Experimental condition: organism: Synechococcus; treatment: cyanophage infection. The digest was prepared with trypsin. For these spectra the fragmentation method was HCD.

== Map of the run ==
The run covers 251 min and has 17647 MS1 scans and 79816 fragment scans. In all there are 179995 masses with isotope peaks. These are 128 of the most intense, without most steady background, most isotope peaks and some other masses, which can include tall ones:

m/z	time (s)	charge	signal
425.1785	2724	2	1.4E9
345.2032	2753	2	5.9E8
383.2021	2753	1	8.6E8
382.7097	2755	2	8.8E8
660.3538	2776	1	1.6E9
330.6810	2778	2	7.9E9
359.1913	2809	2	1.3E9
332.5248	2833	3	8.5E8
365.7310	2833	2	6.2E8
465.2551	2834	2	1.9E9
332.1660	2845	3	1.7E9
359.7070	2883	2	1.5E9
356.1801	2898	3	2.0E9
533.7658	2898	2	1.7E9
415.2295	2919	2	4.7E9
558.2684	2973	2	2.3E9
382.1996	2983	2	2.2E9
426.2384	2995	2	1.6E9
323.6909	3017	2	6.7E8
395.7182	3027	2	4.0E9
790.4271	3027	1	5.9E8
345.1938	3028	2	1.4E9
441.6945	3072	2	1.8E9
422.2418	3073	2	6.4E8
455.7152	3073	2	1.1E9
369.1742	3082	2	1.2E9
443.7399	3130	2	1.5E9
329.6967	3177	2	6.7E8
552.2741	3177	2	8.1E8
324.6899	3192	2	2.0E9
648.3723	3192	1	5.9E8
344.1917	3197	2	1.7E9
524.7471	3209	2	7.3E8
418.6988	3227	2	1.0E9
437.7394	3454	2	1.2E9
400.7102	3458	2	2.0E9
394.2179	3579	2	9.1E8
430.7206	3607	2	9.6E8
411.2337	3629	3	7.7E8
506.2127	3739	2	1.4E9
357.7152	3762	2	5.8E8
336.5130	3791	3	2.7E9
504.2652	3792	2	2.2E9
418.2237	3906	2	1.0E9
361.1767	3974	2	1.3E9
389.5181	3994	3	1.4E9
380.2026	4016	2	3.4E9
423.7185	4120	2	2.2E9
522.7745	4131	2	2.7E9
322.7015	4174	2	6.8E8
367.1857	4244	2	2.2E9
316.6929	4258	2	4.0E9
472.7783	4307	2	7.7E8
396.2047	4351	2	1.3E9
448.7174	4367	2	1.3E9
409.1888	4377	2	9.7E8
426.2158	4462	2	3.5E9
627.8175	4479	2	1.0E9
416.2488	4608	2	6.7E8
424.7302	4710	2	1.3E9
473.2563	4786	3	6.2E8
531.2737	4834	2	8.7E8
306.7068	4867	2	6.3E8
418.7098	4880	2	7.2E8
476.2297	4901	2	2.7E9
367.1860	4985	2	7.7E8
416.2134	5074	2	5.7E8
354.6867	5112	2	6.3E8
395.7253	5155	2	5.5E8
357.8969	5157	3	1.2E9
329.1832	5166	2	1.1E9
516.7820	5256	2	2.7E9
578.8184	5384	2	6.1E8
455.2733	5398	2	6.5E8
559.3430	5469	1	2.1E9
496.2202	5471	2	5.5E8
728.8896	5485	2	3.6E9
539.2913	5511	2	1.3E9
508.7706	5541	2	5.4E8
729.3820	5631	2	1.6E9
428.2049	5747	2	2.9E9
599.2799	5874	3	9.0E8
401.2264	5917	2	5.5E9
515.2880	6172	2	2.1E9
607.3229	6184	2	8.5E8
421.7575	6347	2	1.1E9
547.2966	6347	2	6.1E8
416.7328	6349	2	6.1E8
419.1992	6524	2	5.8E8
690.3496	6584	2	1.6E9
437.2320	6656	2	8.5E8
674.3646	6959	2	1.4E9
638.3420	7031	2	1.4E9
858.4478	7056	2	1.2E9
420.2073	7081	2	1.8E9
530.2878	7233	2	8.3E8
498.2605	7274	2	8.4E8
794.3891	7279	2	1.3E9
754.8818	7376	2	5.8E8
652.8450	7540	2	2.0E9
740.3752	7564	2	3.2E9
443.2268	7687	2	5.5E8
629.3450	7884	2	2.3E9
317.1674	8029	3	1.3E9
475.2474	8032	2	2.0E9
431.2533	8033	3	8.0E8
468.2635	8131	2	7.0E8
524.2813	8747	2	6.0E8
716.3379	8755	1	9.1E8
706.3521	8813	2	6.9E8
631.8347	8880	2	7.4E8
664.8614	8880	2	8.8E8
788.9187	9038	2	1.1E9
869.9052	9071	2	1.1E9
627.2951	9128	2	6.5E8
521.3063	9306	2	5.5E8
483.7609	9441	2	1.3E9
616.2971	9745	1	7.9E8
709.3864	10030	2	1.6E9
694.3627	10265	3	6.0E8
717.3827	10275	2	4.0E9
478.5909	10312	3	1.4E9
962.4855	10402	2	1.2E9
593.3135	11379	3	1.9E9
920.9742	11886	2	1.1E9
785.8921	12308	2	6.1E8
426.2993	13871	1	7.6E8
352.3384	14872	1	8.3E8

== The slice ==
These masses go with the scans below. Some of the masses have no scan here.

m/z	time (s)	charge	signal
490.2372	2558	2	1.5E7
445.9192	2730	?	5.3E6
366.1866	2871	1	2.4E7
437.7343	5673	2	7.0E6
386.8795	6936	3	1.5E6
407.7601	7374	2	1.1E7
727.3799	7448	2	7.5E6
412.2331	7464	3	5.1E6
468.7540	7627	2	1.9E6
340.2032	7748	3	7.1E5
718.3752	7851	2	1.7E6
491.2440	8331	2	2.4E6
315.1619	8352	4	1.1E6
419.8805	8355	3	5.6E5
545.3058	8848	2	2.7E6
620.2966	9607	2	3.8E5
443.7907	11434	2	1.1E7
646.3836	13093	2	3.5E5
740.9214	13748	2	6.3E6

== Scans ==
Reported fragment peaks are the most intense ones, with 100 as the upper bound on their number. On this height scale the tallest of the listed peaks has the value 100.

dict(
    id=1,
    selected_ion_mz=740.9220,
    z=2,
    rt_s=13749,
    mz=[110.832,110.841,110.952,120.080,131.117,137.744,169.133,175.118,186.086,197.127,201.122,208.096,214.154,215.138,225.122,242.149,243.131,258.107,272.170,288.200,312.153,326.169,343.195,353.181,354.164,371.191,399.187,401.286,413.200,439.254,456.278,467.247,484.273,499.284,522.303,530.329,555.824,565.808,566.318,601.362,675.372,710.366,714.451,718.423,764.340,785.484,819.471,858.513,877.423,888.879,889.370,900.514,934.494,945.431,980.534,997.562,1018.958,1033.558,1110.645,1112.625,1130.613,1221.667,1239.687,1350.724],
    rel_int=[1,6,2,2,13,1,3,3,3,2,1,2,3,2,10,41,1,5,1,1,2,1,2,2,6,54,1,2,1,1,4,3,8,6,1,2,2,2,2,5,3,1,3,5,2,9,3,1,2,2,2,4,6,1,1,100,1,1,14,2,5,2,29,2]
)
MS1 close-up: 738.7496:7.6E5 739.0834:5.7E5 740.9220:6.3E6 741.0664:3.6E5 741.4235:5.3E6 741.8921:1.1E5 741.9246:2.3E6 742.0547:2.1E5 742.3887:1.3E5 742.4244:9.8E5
Possible sequences:
- LQELPDALAELLR, probability 99%
Peak annotations: 175.118 [y1] | 214.154 [a2] | 215.138 [internal EL-CO] | 225.122 [b2-NH3] | 242.149 [b2] | 243.131 [internal EL] | 258.107 [internal QE] | 288.200 [y2] | 326.169 [internal LPD] | 343.195 [a3] | 353.181 [b3-H2O] | 354.164 [b3-NH3] | 371.191 [b3] | 401.286 [y3] | 456.278 [a4] | 467.247 [b4-NH3] | 484.273 [b4] | 499.284 [y9(2+)] | 530.329 [y4] | 555.824 [y10(2+)] | 601.362 [y5] | 675.372 [y12-H2O(2+)] | 714.451 [y6] | 785.484 [y7] | 900.514 [y8] | 980.534 [y9-NH3] | 997.562 [y9] | 1110.645 [y10] | 1221.667 [y11-H2O] | 1239.687 [y11] | 1350.724 [y12-NH3]

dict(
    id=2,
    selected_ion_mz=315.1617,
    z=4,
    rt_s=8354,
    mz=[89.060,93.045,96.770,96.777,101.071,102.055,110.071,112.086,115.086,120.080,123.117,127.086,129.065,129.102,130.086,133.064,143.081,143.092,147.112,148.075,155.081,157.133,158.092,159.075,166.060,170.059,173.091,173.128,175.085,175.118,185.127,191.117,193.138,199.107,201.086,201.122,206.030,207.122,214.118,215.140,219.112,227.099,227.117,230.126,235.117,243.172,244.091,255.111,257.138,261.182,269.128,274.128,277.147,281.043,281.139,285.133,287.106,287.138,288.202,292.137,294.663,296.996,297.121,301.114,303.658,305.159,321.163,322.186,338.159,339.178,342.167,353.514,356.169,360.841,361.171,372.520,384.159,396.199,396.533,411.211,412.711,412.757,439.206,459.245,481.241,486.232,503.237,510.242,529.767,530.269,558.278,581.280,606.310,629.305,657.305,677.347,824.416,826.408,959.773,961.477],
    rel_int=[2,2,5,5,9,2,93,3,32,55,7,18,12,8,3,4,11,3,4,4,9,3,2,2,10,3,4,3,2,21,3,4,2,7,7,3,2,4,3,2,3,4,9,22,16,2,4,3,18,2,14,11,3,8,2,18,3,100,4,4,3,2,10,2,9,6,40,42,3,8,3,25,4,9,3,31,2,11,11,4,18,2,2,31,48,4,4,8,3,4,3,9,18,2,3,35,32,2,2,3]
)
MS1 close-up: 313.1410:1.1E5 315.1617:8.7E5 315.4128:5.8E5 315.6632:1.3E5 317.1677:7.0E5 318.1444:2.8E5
Possible sequences:
- AAGPHFAFHFR, probability 99%
Peak annotations: 101.071 [internal AG-CO] | 110.071 [imm H] | 112.086 [imm R-NH3] | 115.086 [a2] | 120.080 [imm F] | 127.086 [internal GP-CO] | 129.065 [internal AG] | 143.081 [b2] | 155.081 [internal GP] | 158.092 [y1-NH3] | 175.118 [y1] | 191.117 [internal FA-CO] | 207.122 [internal PH-CO] | 219.112 [internal FA] | 230.126 [y3(2+)] | 235.117 [internal PH] | 257.138 [internal HF-CO] | 285.133 [internal HF] | 292.137 [internal GPH] | 303.658 [y4(2+)] | 305.159 [y2-NH3] | 321.163 [y7(3+)] | 322.186 [y2] | 339.178 [y5(2+)] | 353.514 [y8(3+)] | 356.169 [internal HFA] | 372.520 [y9(3+)] | 396.199 [y10(3+)] | 396.533 [y10(3+) M+1] | 412.711 [y6(2+)] | 439.206 [internal GPHF] | 459.245 [y3] | 481.241 [y7(2+)] | 503.237 [internal HFAF] | 529.767 [y8(2+)] | 530.269 [y8(2+) M+1] | 558.278 [y9(2+)] | 581.280 [b6] | 606.310 [y4] | 677.347 [y5] | 824.416 [y6] | 961.477 [y7]

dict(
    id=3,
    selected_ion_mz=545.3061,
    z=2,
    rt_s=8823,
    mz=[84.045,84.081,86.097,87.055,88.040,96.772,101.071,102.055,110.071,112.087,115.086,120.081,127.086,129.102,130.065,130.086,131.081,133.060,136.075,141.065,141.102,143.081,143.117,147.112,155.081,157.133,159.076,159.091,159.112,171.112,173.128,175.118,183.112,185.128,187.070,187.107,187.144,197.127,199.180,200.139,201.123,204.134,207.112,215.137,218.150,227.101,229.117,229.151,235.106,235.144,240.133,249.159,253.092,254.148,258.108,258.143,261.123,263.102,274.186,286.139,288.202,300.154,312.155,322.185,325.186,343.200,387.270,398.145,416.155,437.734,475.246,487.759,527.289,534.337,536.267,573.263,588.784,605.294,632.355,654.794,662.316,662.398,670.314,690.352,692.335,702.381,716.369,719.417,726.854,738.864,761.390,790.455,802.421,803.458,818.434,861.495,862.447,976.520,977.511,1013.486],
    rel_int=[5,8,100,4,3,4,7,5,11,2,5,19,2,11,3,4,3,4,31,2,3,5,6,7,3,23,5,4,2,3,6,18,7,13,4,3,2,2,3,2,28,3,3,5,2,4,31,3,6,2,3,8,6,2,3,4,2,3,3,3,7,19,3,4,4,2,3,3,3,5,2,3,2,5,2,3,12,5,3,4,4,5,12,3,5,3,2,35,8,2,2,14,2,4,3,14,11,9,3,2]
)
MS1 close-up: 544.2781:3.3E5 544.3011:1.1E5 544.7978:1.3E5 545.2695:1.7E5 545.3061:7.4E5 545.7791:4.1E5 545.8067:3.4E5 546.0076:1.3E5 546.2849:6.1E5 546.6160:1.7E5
Possible sequences:
- LDAAGGAFLVR, probability 99%
Peak annotations: 86.097 [imm L/I] | 88.040 [imm D] | 112.087 [imm R-NH3] | 115.086 [internal AA-CO] | 120.081 [imm F] | 143.081 [internal AA] | 159.076 [internal DA-CO] | 175.118 [y1] | 187.070 [internal DA] | 201.123 [a2] | 229.117 [b2] | 258.108 [internal DAA] | 274.186 [y2] | 300.154 [b3] | 387.270 [y3] | 534.337 [y4] | 662.398 [y6] | 719.417 [y7] | 790.455 [y8] | 861.495 [y9] | 976.520 [y10]

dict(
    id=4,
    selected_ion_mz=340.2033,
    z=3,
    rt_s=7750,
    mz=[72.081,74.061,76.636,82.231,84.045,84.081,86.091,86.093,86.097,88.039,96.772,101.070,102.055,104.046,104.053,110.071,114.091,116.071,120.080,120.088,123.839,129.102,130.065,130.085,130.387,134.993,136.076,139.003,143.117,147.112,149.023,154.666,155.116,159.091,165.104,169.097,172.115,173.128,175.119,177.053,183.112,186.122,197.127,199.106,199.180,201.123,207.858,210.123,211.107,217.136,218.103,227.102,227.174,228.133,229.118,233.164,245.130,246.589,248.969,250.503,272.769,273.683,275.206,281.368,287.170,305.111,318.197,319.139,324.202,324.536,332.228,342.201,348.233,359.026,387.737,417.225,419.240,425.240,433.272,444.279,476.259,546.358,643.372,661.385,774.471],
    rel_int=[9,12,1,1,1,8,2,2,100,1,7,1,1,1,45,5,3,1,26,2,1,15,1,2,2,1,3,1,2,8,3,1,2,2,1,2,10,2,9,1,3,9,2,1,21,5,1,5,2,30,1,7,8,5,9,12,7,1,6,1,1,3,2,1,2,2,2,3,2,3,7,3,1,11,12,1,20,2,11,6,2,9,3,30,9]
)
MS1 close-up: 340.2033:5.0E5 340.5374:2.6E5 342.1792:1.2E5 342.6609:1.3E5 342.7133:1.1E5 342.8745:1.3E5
Possible sequences:
- MLLDLTGKK, probability 99%
Peak annotations: 74.061 [y1(2+)] | 84.081 [imm K-NH3] | 86.097 [imm L/I] | 88.039 [imm D] | 104.053 [imm M] | 129.102 [y1-H2O] | 130.085 [y1-NH3] | 147.112 [y1] | 186.122 [internal GK] | 199.180 [internal LL-CO] | 201.123 [internal LD-CO] | 217.136 [a2] | 227.174 [internal LL] | 229.118 [internal LD] | 245.130 [b2] | 273.683 [y5(2+)] | 275.206 [y2] | 287.170 [internal TGK] | 332.228 [y3] | 342.201 [internal LLD] | 387.737 [y7(2+)] | 433.272 [y4] | 444.279 [y8(2+)] | 546.358 [y5] | 643.372 [y6-H2O] | 661.385 [y6] | 774.471 [y7]

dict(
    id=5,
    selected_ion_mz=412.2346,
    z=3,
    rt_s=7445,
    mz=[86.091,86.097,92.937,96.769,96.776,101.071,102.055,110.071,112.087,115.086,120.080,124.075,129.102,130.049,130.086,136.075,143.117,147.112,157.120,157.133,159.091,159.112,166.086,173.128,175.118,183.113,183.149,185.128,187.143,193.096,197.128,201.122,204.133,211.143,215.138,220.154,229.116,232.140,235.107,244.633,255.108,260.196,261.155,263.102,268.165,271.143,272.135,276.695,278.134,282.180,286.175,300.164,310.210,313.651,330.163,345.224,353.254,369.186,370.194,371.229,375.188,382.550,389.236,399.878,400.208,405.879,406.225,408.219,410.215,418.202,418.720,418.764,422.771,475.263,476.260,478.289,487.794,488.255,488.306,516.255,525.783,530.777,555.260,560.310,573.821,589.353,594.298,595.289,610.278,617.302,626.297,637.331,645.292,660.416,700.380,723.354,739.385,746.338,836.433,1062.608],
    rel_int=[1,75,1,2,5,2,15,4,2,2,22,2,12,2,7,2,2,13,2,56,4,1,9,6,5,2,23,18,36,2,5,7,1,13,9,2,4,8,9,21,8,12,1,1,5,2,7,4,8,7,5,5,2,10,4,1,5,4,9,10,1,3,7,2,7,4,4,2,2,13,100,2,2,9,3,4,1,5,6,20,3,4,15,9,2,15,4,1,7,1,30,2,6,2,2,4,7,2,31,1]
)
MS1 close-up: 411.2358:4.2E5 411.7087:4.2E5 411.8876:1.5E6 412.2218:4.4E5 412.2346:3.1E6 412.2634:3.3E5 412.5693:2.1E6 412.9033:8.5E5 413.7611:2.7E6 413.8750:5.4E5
Possible sequences:
- ALTLPIAHGEGR, probability 99%
Peak annotations: 86.097 [imm L/I] | 102.055 [imm E] | 110.071 [imm H] | 112.087 [imm R-NH3] | 157.133 [a2] | 175.118 [y1] | 183.149 [internal LP-CO] | 185.128 [b2] | 187.143 [internal LT-CO] | 197.128 [internal LT-H2O] | 211.143 [internal LP] | 215.138 [internal LT] | 232.140 [y2] | 268.165 [b3-H2O] | 278.134 [y5(2+)] | 282.180 [internal PIA] | 286.175 [b3] | 313.651 [y6(2+)] | 370.194 [y7(2+)] | 418.202 [y4] | 418.720 [y8(2+)] | 475.263 [y9(2+)] | 476.260 [internal PIAHG] | 525.783 [y10(2+)] | 555.260 [y5] | 626.297 [y6] | 739.385 [y7] | 836.433 [y8]

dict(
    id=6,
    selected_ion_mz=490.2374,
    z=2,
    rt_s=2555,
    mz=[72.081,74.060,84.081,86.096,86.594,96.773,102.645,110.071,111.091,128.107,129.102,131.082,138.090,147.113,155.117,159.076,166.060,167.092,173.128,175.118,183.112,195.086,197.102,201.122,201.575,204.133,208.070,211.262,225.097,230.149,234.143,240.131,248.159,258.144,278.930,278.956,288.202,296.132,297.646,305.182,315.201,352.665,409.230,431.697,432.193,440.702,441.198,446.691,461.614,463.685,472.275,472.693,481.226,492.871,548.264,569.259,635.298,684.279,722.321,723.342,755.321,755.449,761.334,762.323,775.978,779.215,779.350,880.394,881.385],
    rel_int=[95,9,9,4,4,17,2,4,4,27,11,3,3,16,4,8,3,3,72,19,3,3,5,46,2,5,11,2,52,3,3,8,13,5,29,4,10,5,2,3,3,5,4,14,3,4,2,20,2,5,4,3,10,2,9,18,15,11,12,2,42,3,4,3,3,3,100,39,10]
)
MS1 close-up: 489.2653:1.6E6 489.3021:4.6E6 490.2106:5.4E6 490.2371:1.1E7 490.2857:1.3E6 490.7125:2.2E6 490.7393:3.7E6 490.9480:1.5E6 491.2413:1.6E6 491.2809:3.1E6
Possible sequences:
- VTGSSGNTEK, probability 95%
- VTGSSGNETK, probability 5%
Two adjacent residues could be the other way round.
Peak annotations (first sequence): 72.081 [imm V] | 74.060 [imm T] | 84.081 [imm K-NH3] | 129.102 [y1-H2O] | 131.082 [internal TG-CO] | 147.113 [y1] | 159.076 [internal TG] | 173.128 [a2] | 183.112 [b2-H2O] | 201.122 [b2] | 230.149 [a3] | 240.131 [b3-H2O] | 258.144 [b3] | 352.665 [y7-H2O(2+)] | 431.697 [y9-H2O(2+)] | 432.193 [y9-NH3(2+)] | 440.702 [y9(2+)] | 481.226 [parent-H2O(2+)] | 548.264 [y5] | 635.298 [y6] | 722.321 [y7] | 761.334 [y8-H2O] | 762.323 [y8-NH3] | 779.350 [y8] | 880.394 [y9]
Likely interfering peptide: SHADC[Carbamidomethyl]PHR/2 at m/z 490.21, with 175.118 [y1] | 225.097 [b2] | 296.132 [b3] | 409.230 [y3] | 569.259 [y4] | 755.321 [y6]

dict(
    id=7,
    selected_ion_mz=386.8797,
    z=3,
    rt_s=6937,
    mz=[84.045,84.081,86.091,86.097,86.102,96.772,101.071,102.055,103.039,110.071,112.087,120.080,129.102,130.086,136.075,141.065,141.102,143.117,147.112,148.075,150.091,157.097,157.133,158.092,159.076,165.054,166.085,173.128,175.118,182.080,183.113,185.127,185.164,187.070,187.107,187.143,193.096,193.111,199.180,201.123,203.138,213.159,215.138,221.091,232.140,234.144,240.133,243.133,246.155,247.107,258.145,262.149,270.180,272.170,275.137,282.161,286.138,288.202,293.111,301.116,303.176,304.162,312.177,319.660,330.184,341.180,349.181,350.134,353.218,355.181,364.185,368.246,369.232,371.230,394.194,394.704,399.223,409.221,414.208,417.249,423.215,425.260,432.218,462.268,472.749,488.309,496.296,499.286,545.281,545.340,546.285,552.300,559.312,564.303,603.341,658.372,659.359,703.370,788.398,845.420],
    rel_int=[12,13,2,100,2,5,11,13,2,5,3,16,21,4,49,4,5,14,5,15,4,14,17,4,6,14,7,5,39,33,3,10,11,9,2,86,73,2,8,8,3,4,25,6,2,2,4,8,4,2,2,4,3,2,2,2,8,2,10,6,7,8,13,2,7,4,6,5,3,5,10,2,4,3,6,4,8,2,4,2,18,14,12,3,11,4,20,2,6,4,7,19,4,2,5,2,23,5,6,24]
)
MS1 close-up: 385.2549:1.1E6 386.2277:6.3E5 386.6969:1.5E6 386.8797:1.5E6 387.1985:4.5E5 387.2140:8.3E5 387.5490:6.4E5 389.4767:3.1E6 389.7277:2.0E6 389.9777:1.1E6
Possible sequences:
- TLVGEYAIHR, probability 99%
Peak annotations: 84.045 [imm E-H2O] | 86.097 [imm L/I] | 102.055 [imm E] | 110.071 [imm H] | 112.087 [imm R-NH3] | 129.102 [internal VG-CO] | 136.075 [imm Y] | 157.097 [internal VG] | 157.133 [internal AI-CO] | 158.092 [y1-NH3] | 159.076 [internal GE-CO] | 175.118 [y1] | 185.127 [internal AI] | 185.164 [internal LV-CO] | 187.070 [internal GE] | 187.143 [a2] | 213.159 [internal LV] | 215.138 [b2] | 270.180 [internal LVG] | 286.138 [internal VGE] | 293.111 [internal EY] | 312.177 [y2] | 330.184 [y5(2+)] | 350.134 [internal GEY] | 353.218 [b4-H2O] | 371.230 [b4] | 394.704 [y6(2+)] | 399.223 [internal LVGE] | 414.208 [y7-H2O(2+)] | 423.215 [y7(2+)] | 425.260 [y3] | 472.749 [y8(2+)] | 496.296 [y4] | 659.359 [y5] | 788.398 [y6] | 845.420 [y7]

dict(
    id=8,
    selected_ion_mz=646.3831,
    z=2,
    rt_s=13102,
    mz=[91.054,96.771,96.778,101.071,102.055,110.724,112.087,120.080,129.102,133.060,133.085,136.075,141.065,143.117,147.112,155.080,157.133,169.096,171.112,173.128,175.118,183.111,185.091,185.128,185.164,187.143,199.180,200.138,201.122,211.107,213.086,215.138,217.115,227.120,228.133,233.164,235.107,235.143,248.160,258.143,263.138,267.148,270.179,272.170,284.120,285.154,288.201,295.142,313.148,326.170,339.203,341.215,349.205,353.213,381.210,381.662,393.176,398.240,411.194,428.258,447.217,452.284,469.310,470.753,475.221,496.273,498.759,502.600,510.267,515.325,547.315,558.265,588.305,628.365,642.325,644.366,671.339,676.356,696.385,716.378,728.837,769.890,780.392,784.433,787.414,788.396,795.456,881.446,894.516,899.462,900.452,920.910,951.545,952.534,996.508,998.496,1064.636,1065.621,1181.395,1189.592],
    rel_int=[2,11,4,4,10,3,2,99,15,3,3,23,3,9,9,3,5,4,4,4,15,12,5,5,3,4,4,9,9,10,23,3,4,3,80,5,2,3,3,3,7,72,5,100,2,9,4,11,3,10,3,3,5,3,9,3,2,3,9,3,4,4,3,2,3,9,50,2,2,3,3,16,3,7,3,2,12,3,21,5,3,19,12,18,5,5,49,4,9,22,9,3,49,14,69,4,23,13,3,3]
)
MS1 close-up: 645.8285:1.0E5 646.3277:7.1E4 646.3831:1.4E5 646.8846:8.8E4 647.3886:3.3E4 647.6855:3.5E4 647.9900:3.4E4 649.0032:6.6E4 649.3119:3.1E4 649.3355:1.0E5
Possible sequences:
- LNLGVVSLFTTK, probability 99%
Peak annotations: 120.080 [imm F] | 129.102 [y1-H2O] | 147.112 [y1] | 200.138 [a2] | 211.107 [b2-NH3] | 228.133 [b2] | 248.160 [y2] | 270.179 [internal LGV] | 285.154 [internal NLG] | 341.215 [b3] | 349.205 [y3] | 381.210 [b4-NH3] | 398.240 [b4] | 496.273 [y4] | 696.385 [y6] | 795.456 [y7] | 894.516 [y8] | 951.545 [y9] | 1064.636 [y10]

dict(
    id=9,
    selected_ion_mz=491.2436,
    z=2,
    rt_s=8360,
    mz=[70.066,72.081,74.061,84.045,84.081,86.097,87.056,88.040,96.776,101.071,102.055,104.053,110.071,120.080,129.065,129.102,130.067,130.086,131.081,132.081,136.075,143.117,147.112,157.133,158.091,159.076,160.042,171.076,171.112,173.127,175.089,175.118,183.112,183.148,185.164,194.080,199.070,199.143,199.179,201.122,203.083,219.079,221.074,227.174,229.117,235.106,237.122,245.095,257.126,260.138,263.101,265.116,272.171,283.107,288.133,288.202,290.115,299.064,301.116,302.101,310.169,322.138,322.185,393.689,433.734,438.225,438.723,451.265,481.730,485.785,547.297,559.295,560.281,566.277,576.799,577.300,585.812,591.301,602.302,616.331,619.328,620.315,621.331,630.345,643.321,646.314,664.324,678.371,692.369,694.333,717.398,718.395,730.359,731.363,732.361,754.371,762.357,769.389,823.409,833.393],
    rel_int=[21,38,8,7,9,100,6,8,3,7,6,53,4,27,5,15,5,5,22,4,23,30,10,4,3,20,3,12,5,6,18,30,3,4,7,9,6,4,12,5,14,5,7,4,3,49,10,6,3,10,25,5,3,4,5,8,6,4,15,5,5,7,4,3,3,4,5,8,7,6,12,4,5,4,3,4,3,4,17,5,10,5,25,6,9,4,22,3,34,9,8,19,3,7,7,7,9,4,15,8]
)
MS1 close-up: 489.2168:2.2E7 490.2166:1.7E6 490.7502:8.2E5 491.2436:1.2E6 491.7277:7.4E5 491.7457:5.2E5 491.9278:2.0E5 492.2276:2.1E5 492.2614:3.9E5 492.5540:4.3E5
Possible sequences:
- SAMAEGLFR, probability 98%
Peak annotations: 84.045 [imm E-H2O] | 86.097 [imm L/I] | 102.055 [imm E] | 104.053 [imm M] | 120.080 [imm F] | 131.081 [a2] | 158.091 [y1-NH3] | 159.076 [b2] | 175.118 [y1] | 290.115 [b3] | 322.185 [y2] | 438.723 [y8-H2O(2+)] | 621.331 [y5] | 692.369 [y6] | 823.409 [y7]

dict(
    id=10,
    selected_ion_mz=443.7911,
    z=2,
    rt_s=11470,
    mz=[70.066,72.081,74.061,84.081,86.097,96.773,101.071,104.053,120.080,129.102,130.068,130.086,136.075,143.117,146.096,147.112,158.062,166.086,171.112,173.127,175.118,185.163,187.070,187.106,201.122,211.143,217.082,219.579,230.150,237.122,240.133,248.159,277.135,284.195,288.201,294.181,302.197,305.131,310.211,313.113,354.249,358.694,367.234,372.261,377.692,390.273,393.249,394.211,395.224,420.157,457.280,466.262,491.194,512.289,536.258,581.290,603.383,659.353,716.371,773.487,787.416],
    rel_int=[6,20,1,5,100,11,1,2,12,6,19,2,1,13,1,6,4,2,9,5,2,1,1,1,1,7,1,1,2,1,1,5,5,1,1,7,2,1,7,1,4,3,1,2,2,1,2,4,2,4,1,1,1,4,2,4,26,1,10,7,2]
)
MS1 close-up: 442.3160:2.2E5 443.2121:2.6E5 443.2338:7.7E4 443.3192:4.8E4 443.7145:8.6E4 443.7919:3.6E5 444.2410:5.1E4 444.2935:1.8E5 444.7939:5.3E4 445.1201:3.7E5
Possible sequences:
- LGIPLVFK, probability 99%
Peak annotations: 70.066 [imm P] | 72.081 [imm V] | 84.081 [imm K-NH3] | 86.097 [imm L/I] | 120.080 [imm F] | 129.102 [y1-H2O] | 130.086 [y1-NH3] | 143.117 [a2] | 147.112 [y1] | 171.112 [b2] | 211.143 [internal IP] | 284.195 [b3] | 294.181 [y2] | 302.197 [y5(2+)] | 310.211 [internal PLV] | 393.249 [y3] | 457.280 [internal PLVF] | 603.383 [y5] | 773.487 [y7]

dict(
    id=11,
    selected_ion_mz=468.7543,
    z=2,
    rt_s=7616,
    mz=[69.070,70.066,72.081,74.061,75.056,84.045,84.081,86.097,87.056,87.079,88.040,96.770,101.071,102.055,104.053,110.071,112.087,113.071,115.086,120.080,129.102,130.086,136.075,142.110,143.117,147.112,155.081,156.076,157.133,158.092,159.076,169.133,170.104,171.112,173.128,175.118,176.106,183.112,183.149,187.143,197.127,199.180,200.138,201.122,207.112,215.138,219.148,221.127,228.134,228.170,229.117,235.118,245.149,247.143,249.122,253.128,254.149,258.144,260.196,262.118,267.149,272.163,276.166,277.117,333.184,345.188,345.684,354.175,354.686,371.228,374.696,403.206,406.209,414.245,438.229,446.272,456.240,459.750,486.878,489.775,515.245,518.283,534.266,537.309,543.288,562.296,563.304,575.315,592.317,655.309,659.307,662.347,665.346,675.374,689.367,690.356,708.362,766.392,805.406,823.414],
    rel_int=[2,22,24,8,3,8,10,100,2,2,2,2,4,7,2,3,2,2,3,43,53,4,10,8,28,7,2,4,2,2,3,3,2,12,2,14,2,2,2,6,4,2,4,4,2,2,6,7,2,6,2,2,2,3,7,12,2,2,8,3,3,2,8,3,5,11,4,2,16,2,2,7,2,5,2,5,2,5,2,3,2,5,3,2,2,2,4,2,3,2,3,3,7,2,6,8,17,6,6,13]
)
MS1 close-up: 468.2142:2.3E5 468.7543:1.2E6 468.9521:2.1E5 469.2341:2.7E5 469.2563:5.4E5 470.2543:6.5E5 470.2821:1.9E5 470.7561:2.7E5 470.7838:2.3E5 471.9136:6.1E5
Possible sequences:
- LGTFEELK, probability 99%
Peak annotations: 74.061 [imm T] | 84.045 [imm E-H2O] | 84.081 [imm K-NH3] | 86.097 [imm L/I] | 102.055 [imm E] | 120.080 [imm F] | 129.102 [y1-H2O] | 130.086 [y1-NH3] | 143.117 [a2] | 147.112 [y1] | 171.112 [b2] | 254.149 [b3-H2O] | 260.196 [y2] | 272.163 [b3] | 371.228 [y3-H2O] | 374.696 [y6-H2O(2+)] | 403.206 [y7-H2O(2+)] | 459.750 [parent-H2O(2+)] | 518.283 [y4] | 659.307 [b6-H2O] | 665.346 [y5] | 766.392 [y6] | 805.406 [y7-H2O] | 823.414 [y7]

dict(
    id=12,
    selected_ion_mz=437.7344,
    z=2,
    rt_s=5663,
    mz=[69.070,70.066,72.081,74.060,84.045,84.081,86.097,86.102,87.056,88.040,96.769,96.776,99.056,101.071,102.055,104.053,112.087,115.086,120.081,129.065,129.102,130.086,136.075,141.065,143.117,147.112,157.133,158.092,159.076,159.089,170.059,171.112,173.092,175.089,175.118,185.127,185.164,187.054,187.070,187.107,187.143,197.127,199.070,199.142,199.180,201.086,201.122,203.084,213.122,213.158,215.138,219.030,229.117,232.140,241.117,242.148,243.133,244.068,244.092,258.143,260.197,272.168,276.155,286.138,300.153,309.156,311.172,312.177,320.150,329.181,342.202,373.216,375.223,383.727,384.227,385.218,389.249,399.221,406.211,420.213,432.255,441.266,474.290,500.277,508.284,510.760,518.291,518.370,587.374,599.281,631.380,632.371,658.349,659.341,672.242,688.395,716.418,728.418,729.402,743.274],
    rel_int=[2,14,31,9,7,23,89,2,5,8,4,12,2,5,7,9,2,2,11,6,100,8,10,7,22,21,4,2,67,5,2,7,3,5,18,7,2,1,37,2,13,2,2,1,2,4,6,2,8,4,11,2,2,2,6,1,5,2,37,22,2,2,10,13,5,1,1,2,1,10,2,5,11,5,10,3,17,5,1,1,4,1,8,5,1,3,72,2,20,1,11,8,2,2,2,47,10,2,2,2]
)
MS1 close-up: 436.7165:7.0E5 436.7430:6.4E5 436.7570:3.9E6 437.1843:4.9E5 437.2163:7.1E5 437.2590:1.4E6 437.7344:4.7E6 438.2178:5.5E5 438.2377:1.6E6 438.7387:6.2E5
Possible sequences:
- ENIELTR, probability 90%
Peak annotations: 74.060 [imm T] | 84.045 [imm E-H2O] | 86.097 [imm L/I] | 87.056 [imm N] | 102.055 [a1] | 112.087 [imm R-NH3] | 158.092 [y1-NH3] | 175.118 [y1] | 244.092 [b2] | 329.181 [a3] | 373.216 [y6(2+)] | 389.249 [y3] | 500.277 [y4-H2O] | 518.291 [y4] | 631.380 [y5]

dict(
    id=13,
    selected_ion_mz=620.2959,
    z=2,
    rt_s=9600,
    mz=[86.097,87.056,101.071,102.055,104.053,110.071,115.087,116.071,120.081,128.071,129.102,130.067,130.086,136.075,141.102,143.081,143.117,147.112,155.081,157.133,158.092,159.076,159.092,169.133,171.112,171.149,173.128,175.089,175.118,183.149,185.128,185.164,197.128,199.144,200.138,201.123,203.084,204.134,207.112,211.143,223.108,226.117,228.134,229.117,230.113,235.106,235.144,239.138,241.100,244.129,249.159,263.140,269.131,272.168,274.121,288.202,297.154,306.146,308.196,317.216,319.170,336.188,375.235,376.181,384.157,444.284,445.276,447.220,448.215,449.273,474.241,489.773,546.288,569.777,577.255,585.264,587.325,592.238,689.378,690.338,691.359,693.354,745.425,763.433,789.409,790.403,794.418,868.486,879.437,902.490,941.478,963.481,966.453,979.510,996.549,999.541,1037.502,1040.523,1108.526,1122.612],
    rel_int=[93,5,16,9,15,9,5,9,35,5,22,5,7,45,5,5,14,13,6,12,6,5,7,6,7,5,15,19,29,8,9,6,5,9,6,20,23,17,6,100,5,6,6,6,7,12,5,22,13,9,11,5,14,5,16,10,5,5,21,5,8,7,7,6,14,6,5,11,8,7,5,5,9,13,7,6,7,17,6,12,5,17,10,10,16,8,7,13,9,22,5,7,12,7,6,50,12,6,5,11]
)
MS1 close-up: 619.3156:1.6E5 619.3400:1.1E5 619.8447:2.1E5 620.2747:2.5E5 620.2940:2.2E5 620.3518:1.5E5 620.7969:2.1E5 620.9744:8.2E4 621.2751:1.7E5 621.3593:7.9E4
Possible sequences:
- MAASWFVAGDGK, probability 99%
Peak annotations: 104.053 [imm M] | 120.081 [imm F] | 129.102 [y1-H2O] | 130.086 [y1-NH3] | 147.112 [y1] | 159.092 [imm W] | 175.089 [a2] | 203.084 [b2] | 204.134 [y2] | 274.121 [b3] | 376.181 [y4] | 447.220 [y5] | 546.288 [y6] | 693.354 [y7] | 879.437 [y8] | 1037.502 [y10]

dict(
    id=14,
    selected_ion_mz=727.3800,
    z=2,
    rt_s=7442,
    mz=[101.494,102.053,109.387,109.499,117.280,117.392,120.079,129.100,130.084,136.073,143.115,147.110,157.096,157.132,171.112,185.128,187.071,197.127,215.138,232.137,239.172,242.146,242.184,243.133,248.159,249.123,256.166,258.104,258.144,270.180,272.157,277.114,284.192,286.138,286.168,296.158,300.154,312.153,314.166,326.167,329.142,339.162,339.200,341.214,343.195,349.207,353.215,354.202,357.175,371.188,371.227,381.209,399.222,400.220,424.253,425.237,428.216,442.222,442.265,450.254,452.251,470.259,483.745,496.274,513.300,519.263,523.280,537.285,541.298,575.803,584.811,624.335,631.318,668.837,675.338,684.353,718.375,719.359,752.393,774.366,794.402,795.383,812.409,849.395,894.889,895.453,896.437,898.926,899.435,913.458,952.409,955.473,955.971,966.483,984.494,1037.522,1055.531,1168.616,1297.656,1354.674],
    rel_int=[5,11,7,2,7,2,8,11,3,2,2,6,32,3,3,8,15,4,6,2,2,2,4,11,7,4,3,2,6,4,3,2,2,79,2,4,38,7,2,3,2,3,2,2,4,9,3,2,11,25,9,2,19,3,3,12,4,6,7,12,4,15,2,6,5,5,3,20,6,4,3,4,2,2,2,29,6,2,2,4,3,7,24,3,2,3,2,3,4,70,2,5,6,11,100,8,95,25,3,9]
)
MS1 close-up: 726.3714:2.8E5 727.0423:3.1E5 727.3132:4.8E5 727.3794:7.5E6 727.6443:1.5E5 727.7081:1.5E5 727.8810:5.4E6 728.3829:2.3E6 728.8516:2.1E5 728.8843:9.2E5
Possible sequences:
- VGELAATQFSTTTK, probability 99%
Peak annotations: 102.053 [imm E] | 120.079 [imm F] | 129.100 [a2] | 130.084 [y1-NH3] | 147.110 [y1] | 157.096 [b2] | 157.132 [internal LA-CO] | 185.128 [internal LA] | 187.071 [internal GE] | 215.138 [internal EL-CO] | 243.133 [internal EL] | 248.159 [y2] | 256.166 [internal LAA] | 258.144 [a3] | 286.138 [b3] | 300.154 [internal GEL] | 349.207 [y3] | 371.188 [internal GELA] | 371.227 [a4] | 381.209 [b4-H2O] | 399.222 [b4] | 442.265 [a5] | 450.254 [y4] | 452.251 [b5-H2O] | 470.259 [b5] | 483.745 [y9-H2O(2+)] | 513.300 [a6] | 519.263 [y10-H2O(2+)] | 523.280 [b6-H2O] | 537.285 [y5] | 541.298 [b6] | 575.803 [y11-H2O(2+)] | 584.811 [y11(2+)] | 624.335 [b7-H2O] | 668.837 [y13-H2O(2+)] | 684.353 [y6] | 718.375 [parent-H2O(2+)] | 752.393 [b8-H2O] | 794.402 [y7-H2O] | 795.383 [y7-NH3] | 812.409 [y7] | 895.453 [y8-H2O] | 896.437 [y8-NH3] | 913.458 [y8] | 966.483 [y9-H2O] | 984.494 [y9] | 1037.522 [y10-H2O] | 1055.531 [y10] | 1168.616 [y11] | 1297.656 [y12] | 1354.674 [y13]

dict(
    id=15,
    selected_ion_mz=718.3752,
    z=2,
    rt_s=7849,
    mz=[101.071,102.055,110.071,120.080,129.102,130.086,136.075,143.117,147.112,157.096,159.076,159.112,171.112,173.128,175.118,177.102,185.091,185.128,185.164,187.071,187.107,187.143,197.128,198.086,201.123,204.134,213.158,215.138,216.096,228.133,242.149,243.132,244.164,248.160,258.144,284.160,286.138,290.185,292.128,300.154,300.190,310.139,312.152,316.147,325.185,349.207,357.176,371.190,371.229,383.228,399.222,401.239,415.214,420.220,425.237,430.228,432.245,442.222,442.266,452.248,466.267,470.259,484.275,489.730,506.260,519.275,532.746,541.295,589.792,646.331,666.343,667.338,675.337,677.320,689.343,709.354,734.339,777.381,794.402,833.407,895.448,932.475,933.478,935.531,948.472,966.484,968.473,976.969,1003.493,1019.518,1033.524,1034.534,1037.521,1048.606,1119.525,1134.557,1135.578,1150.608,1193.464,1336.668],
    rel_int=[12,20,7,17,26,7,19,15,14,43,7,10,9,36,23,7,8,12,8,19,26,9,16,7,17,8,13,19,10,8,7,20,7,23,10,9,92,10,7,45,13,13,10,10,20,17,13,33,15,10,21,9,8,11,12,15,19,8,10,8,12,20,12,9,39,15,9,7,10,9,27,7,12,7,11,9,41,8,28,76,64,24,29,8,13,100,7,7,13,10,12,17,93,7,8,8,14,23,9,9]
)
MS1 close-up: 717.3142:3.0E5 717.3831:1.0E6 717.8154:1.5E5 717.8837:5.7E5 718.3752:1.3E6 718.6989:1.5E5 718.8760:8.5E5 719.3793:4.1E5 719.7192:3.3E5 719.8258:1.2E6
Compared with scan 14, this peptide measures about 18.01 Da lighter. Recurring here: scan 14's b2, b3, b4, b5, b6, y1, y2 and y3. Shifted by that mass: scan 14's y4 to 432.245, y5 to 519.275, y6 to 666.343, y7 to 794.402, y8 to 895.448.
Possible sequences:
- VGELAATQFST[Dehydrated]TTK, probability 80%
- VGELAATQFS[Dehydrated]TTTK, probability 5%
- another sequence or form, probability 15%
Same sequence; the site is what is uncertain.
Peak annotations (first sequence): 101.071 [imm Q] | 102.055 [imm E] | 120.080 [imm F] | 129.102 [a2] | 130.086 [y1-NH3] | 147.112 [y1] | 157.096 [b2] | 159.076 [internal GE-CO] | 185.091 [internal T[Dehydrated]T] | 185.128 [internal LA] | 187.071 [internal GE] | 215.138 [internal EL-CO] | 243.132 [internal EL] | 248.160 [y2] | 258.144 [a3] | 286.138 [b3] | 300.154 [internal GEL] | 349.207 [y3] | 371.190 [internal GELA] | 371.229 [a4] | 399.222 [b4] | 415.214 [y4-NH3] | 432.245 [y4] | 442.266 [a5] | 452.248 [b5-H2O] | 470.259 [b5] | 519.275 [y5] | 541.295 [b6] | 666.343 [y6] | 777.381 [y7-NH3] | 794.402 [y7] | 895.448 [y8] | 948.472 [y9-H2O] | 966.484 [y9] | 1019.518 [y10-H2O] | 1037.521 [y10] | 1150.608 [y11] | 1336.668 [y13]

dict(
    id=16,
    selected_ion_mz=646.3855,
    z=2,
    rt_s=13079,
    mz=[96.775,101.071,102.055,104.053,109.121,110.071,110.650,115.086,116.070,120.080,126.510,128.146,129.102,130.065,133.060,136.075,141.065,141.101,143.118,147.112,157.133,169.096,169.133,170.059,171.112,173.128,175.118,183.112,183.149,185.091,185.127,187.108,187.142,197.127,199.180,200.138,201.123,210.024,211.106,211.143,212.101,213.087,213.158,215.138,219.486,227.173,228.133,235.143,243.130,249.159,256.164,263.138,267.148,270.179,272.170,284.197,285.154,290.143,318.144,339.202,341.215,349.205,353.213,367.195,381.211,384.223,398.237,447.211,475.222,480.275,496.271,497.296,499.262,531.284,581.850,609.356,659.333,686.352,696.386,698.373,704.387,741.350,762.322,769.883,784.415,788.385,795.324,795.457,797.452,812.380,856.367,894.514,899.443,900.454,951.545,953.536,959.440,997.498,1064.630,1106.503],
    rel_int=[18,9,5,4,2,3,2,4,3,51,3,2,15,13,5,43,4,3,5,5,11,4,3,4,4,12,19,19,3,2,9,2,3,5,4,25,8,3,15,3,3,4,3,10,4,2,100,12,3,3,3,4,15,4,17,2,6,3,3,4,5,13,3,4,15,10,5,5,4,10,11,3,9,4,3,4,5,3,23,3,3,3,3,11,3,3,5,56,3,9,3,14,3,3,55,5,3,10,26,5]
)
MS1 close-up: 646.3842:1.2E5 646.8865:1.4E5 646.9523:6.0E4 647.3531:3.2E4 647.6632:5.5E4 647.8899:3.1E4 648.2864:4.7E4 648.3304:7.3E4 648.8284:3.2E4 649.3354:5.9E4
Same precursor as scan 8 and at about the same time. The peaks in common include that scan's y1, y3, y4, y6, y7, y8, y9 and y10.
Possible sequences:
- LNLGVVSLFTTK, probability 99%
Peak annotations: 120.080 [imm F] | 129.102 [y1-H2O] | 143.118 [internal LG-CO] | 147.112 [y1] | 169.096 [internal VS-H2O] | 171.112 [internal LG] | 173.128 [internal SL-CO] | 183.112 [internal SL-H2O] | 187.108 [internal VS] | 200.138 [a2] | 201.123 [internal SL] | 211.106 [b2-NH3] | 228.133 [b2] | 256.164 [internal GVV] | 270.179 [internal LGV] | 285.154 [internal NLG] | 341.215 [b3] | 349.205 [y3] | 381.211 [b4-NH3] | 384.223 [internal NLGV] | 398.237 [b4] | 480.275 [b5-NH3] | 496.271 [y4] | 497.296 [b5] | 609.356 [y5] | 696.386 [y6] | 795.457 [y7] | 894.514 [y8] | 951.545 [y9] | 1064.630 [y10]

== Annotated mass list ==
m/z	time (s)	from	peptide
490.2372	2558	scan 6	VTGSSGNTEK
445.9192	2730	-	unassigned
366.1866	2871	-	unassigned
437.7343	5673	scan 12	ENIELTR
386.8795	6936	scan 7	TLVGEYAIHR
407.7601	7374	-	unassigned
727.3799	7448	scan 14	VGELAATQFSTTTK
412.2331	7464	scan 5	ALTLPIAHGEGR
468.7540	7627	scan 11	LGTFEELK
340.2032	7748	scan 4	MLLDLTGKK
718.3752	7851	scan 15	VGELAATQFST[Dehydrated]TTK (site uncertain)
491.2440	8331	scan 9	SAMAEGLFR
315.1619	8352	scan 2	AAGPHFAFHFR
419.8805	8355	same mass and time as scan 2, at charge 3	AAGPHFAFHFR
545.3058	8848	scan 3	LDAAGGAFLVR
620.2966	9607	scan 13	MAASWFVAGDGK
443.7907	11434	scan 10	LGIPLVFK
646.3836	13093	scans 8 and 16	LNLGVVSLFTTK
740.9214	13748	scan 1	LQELPDALAELLR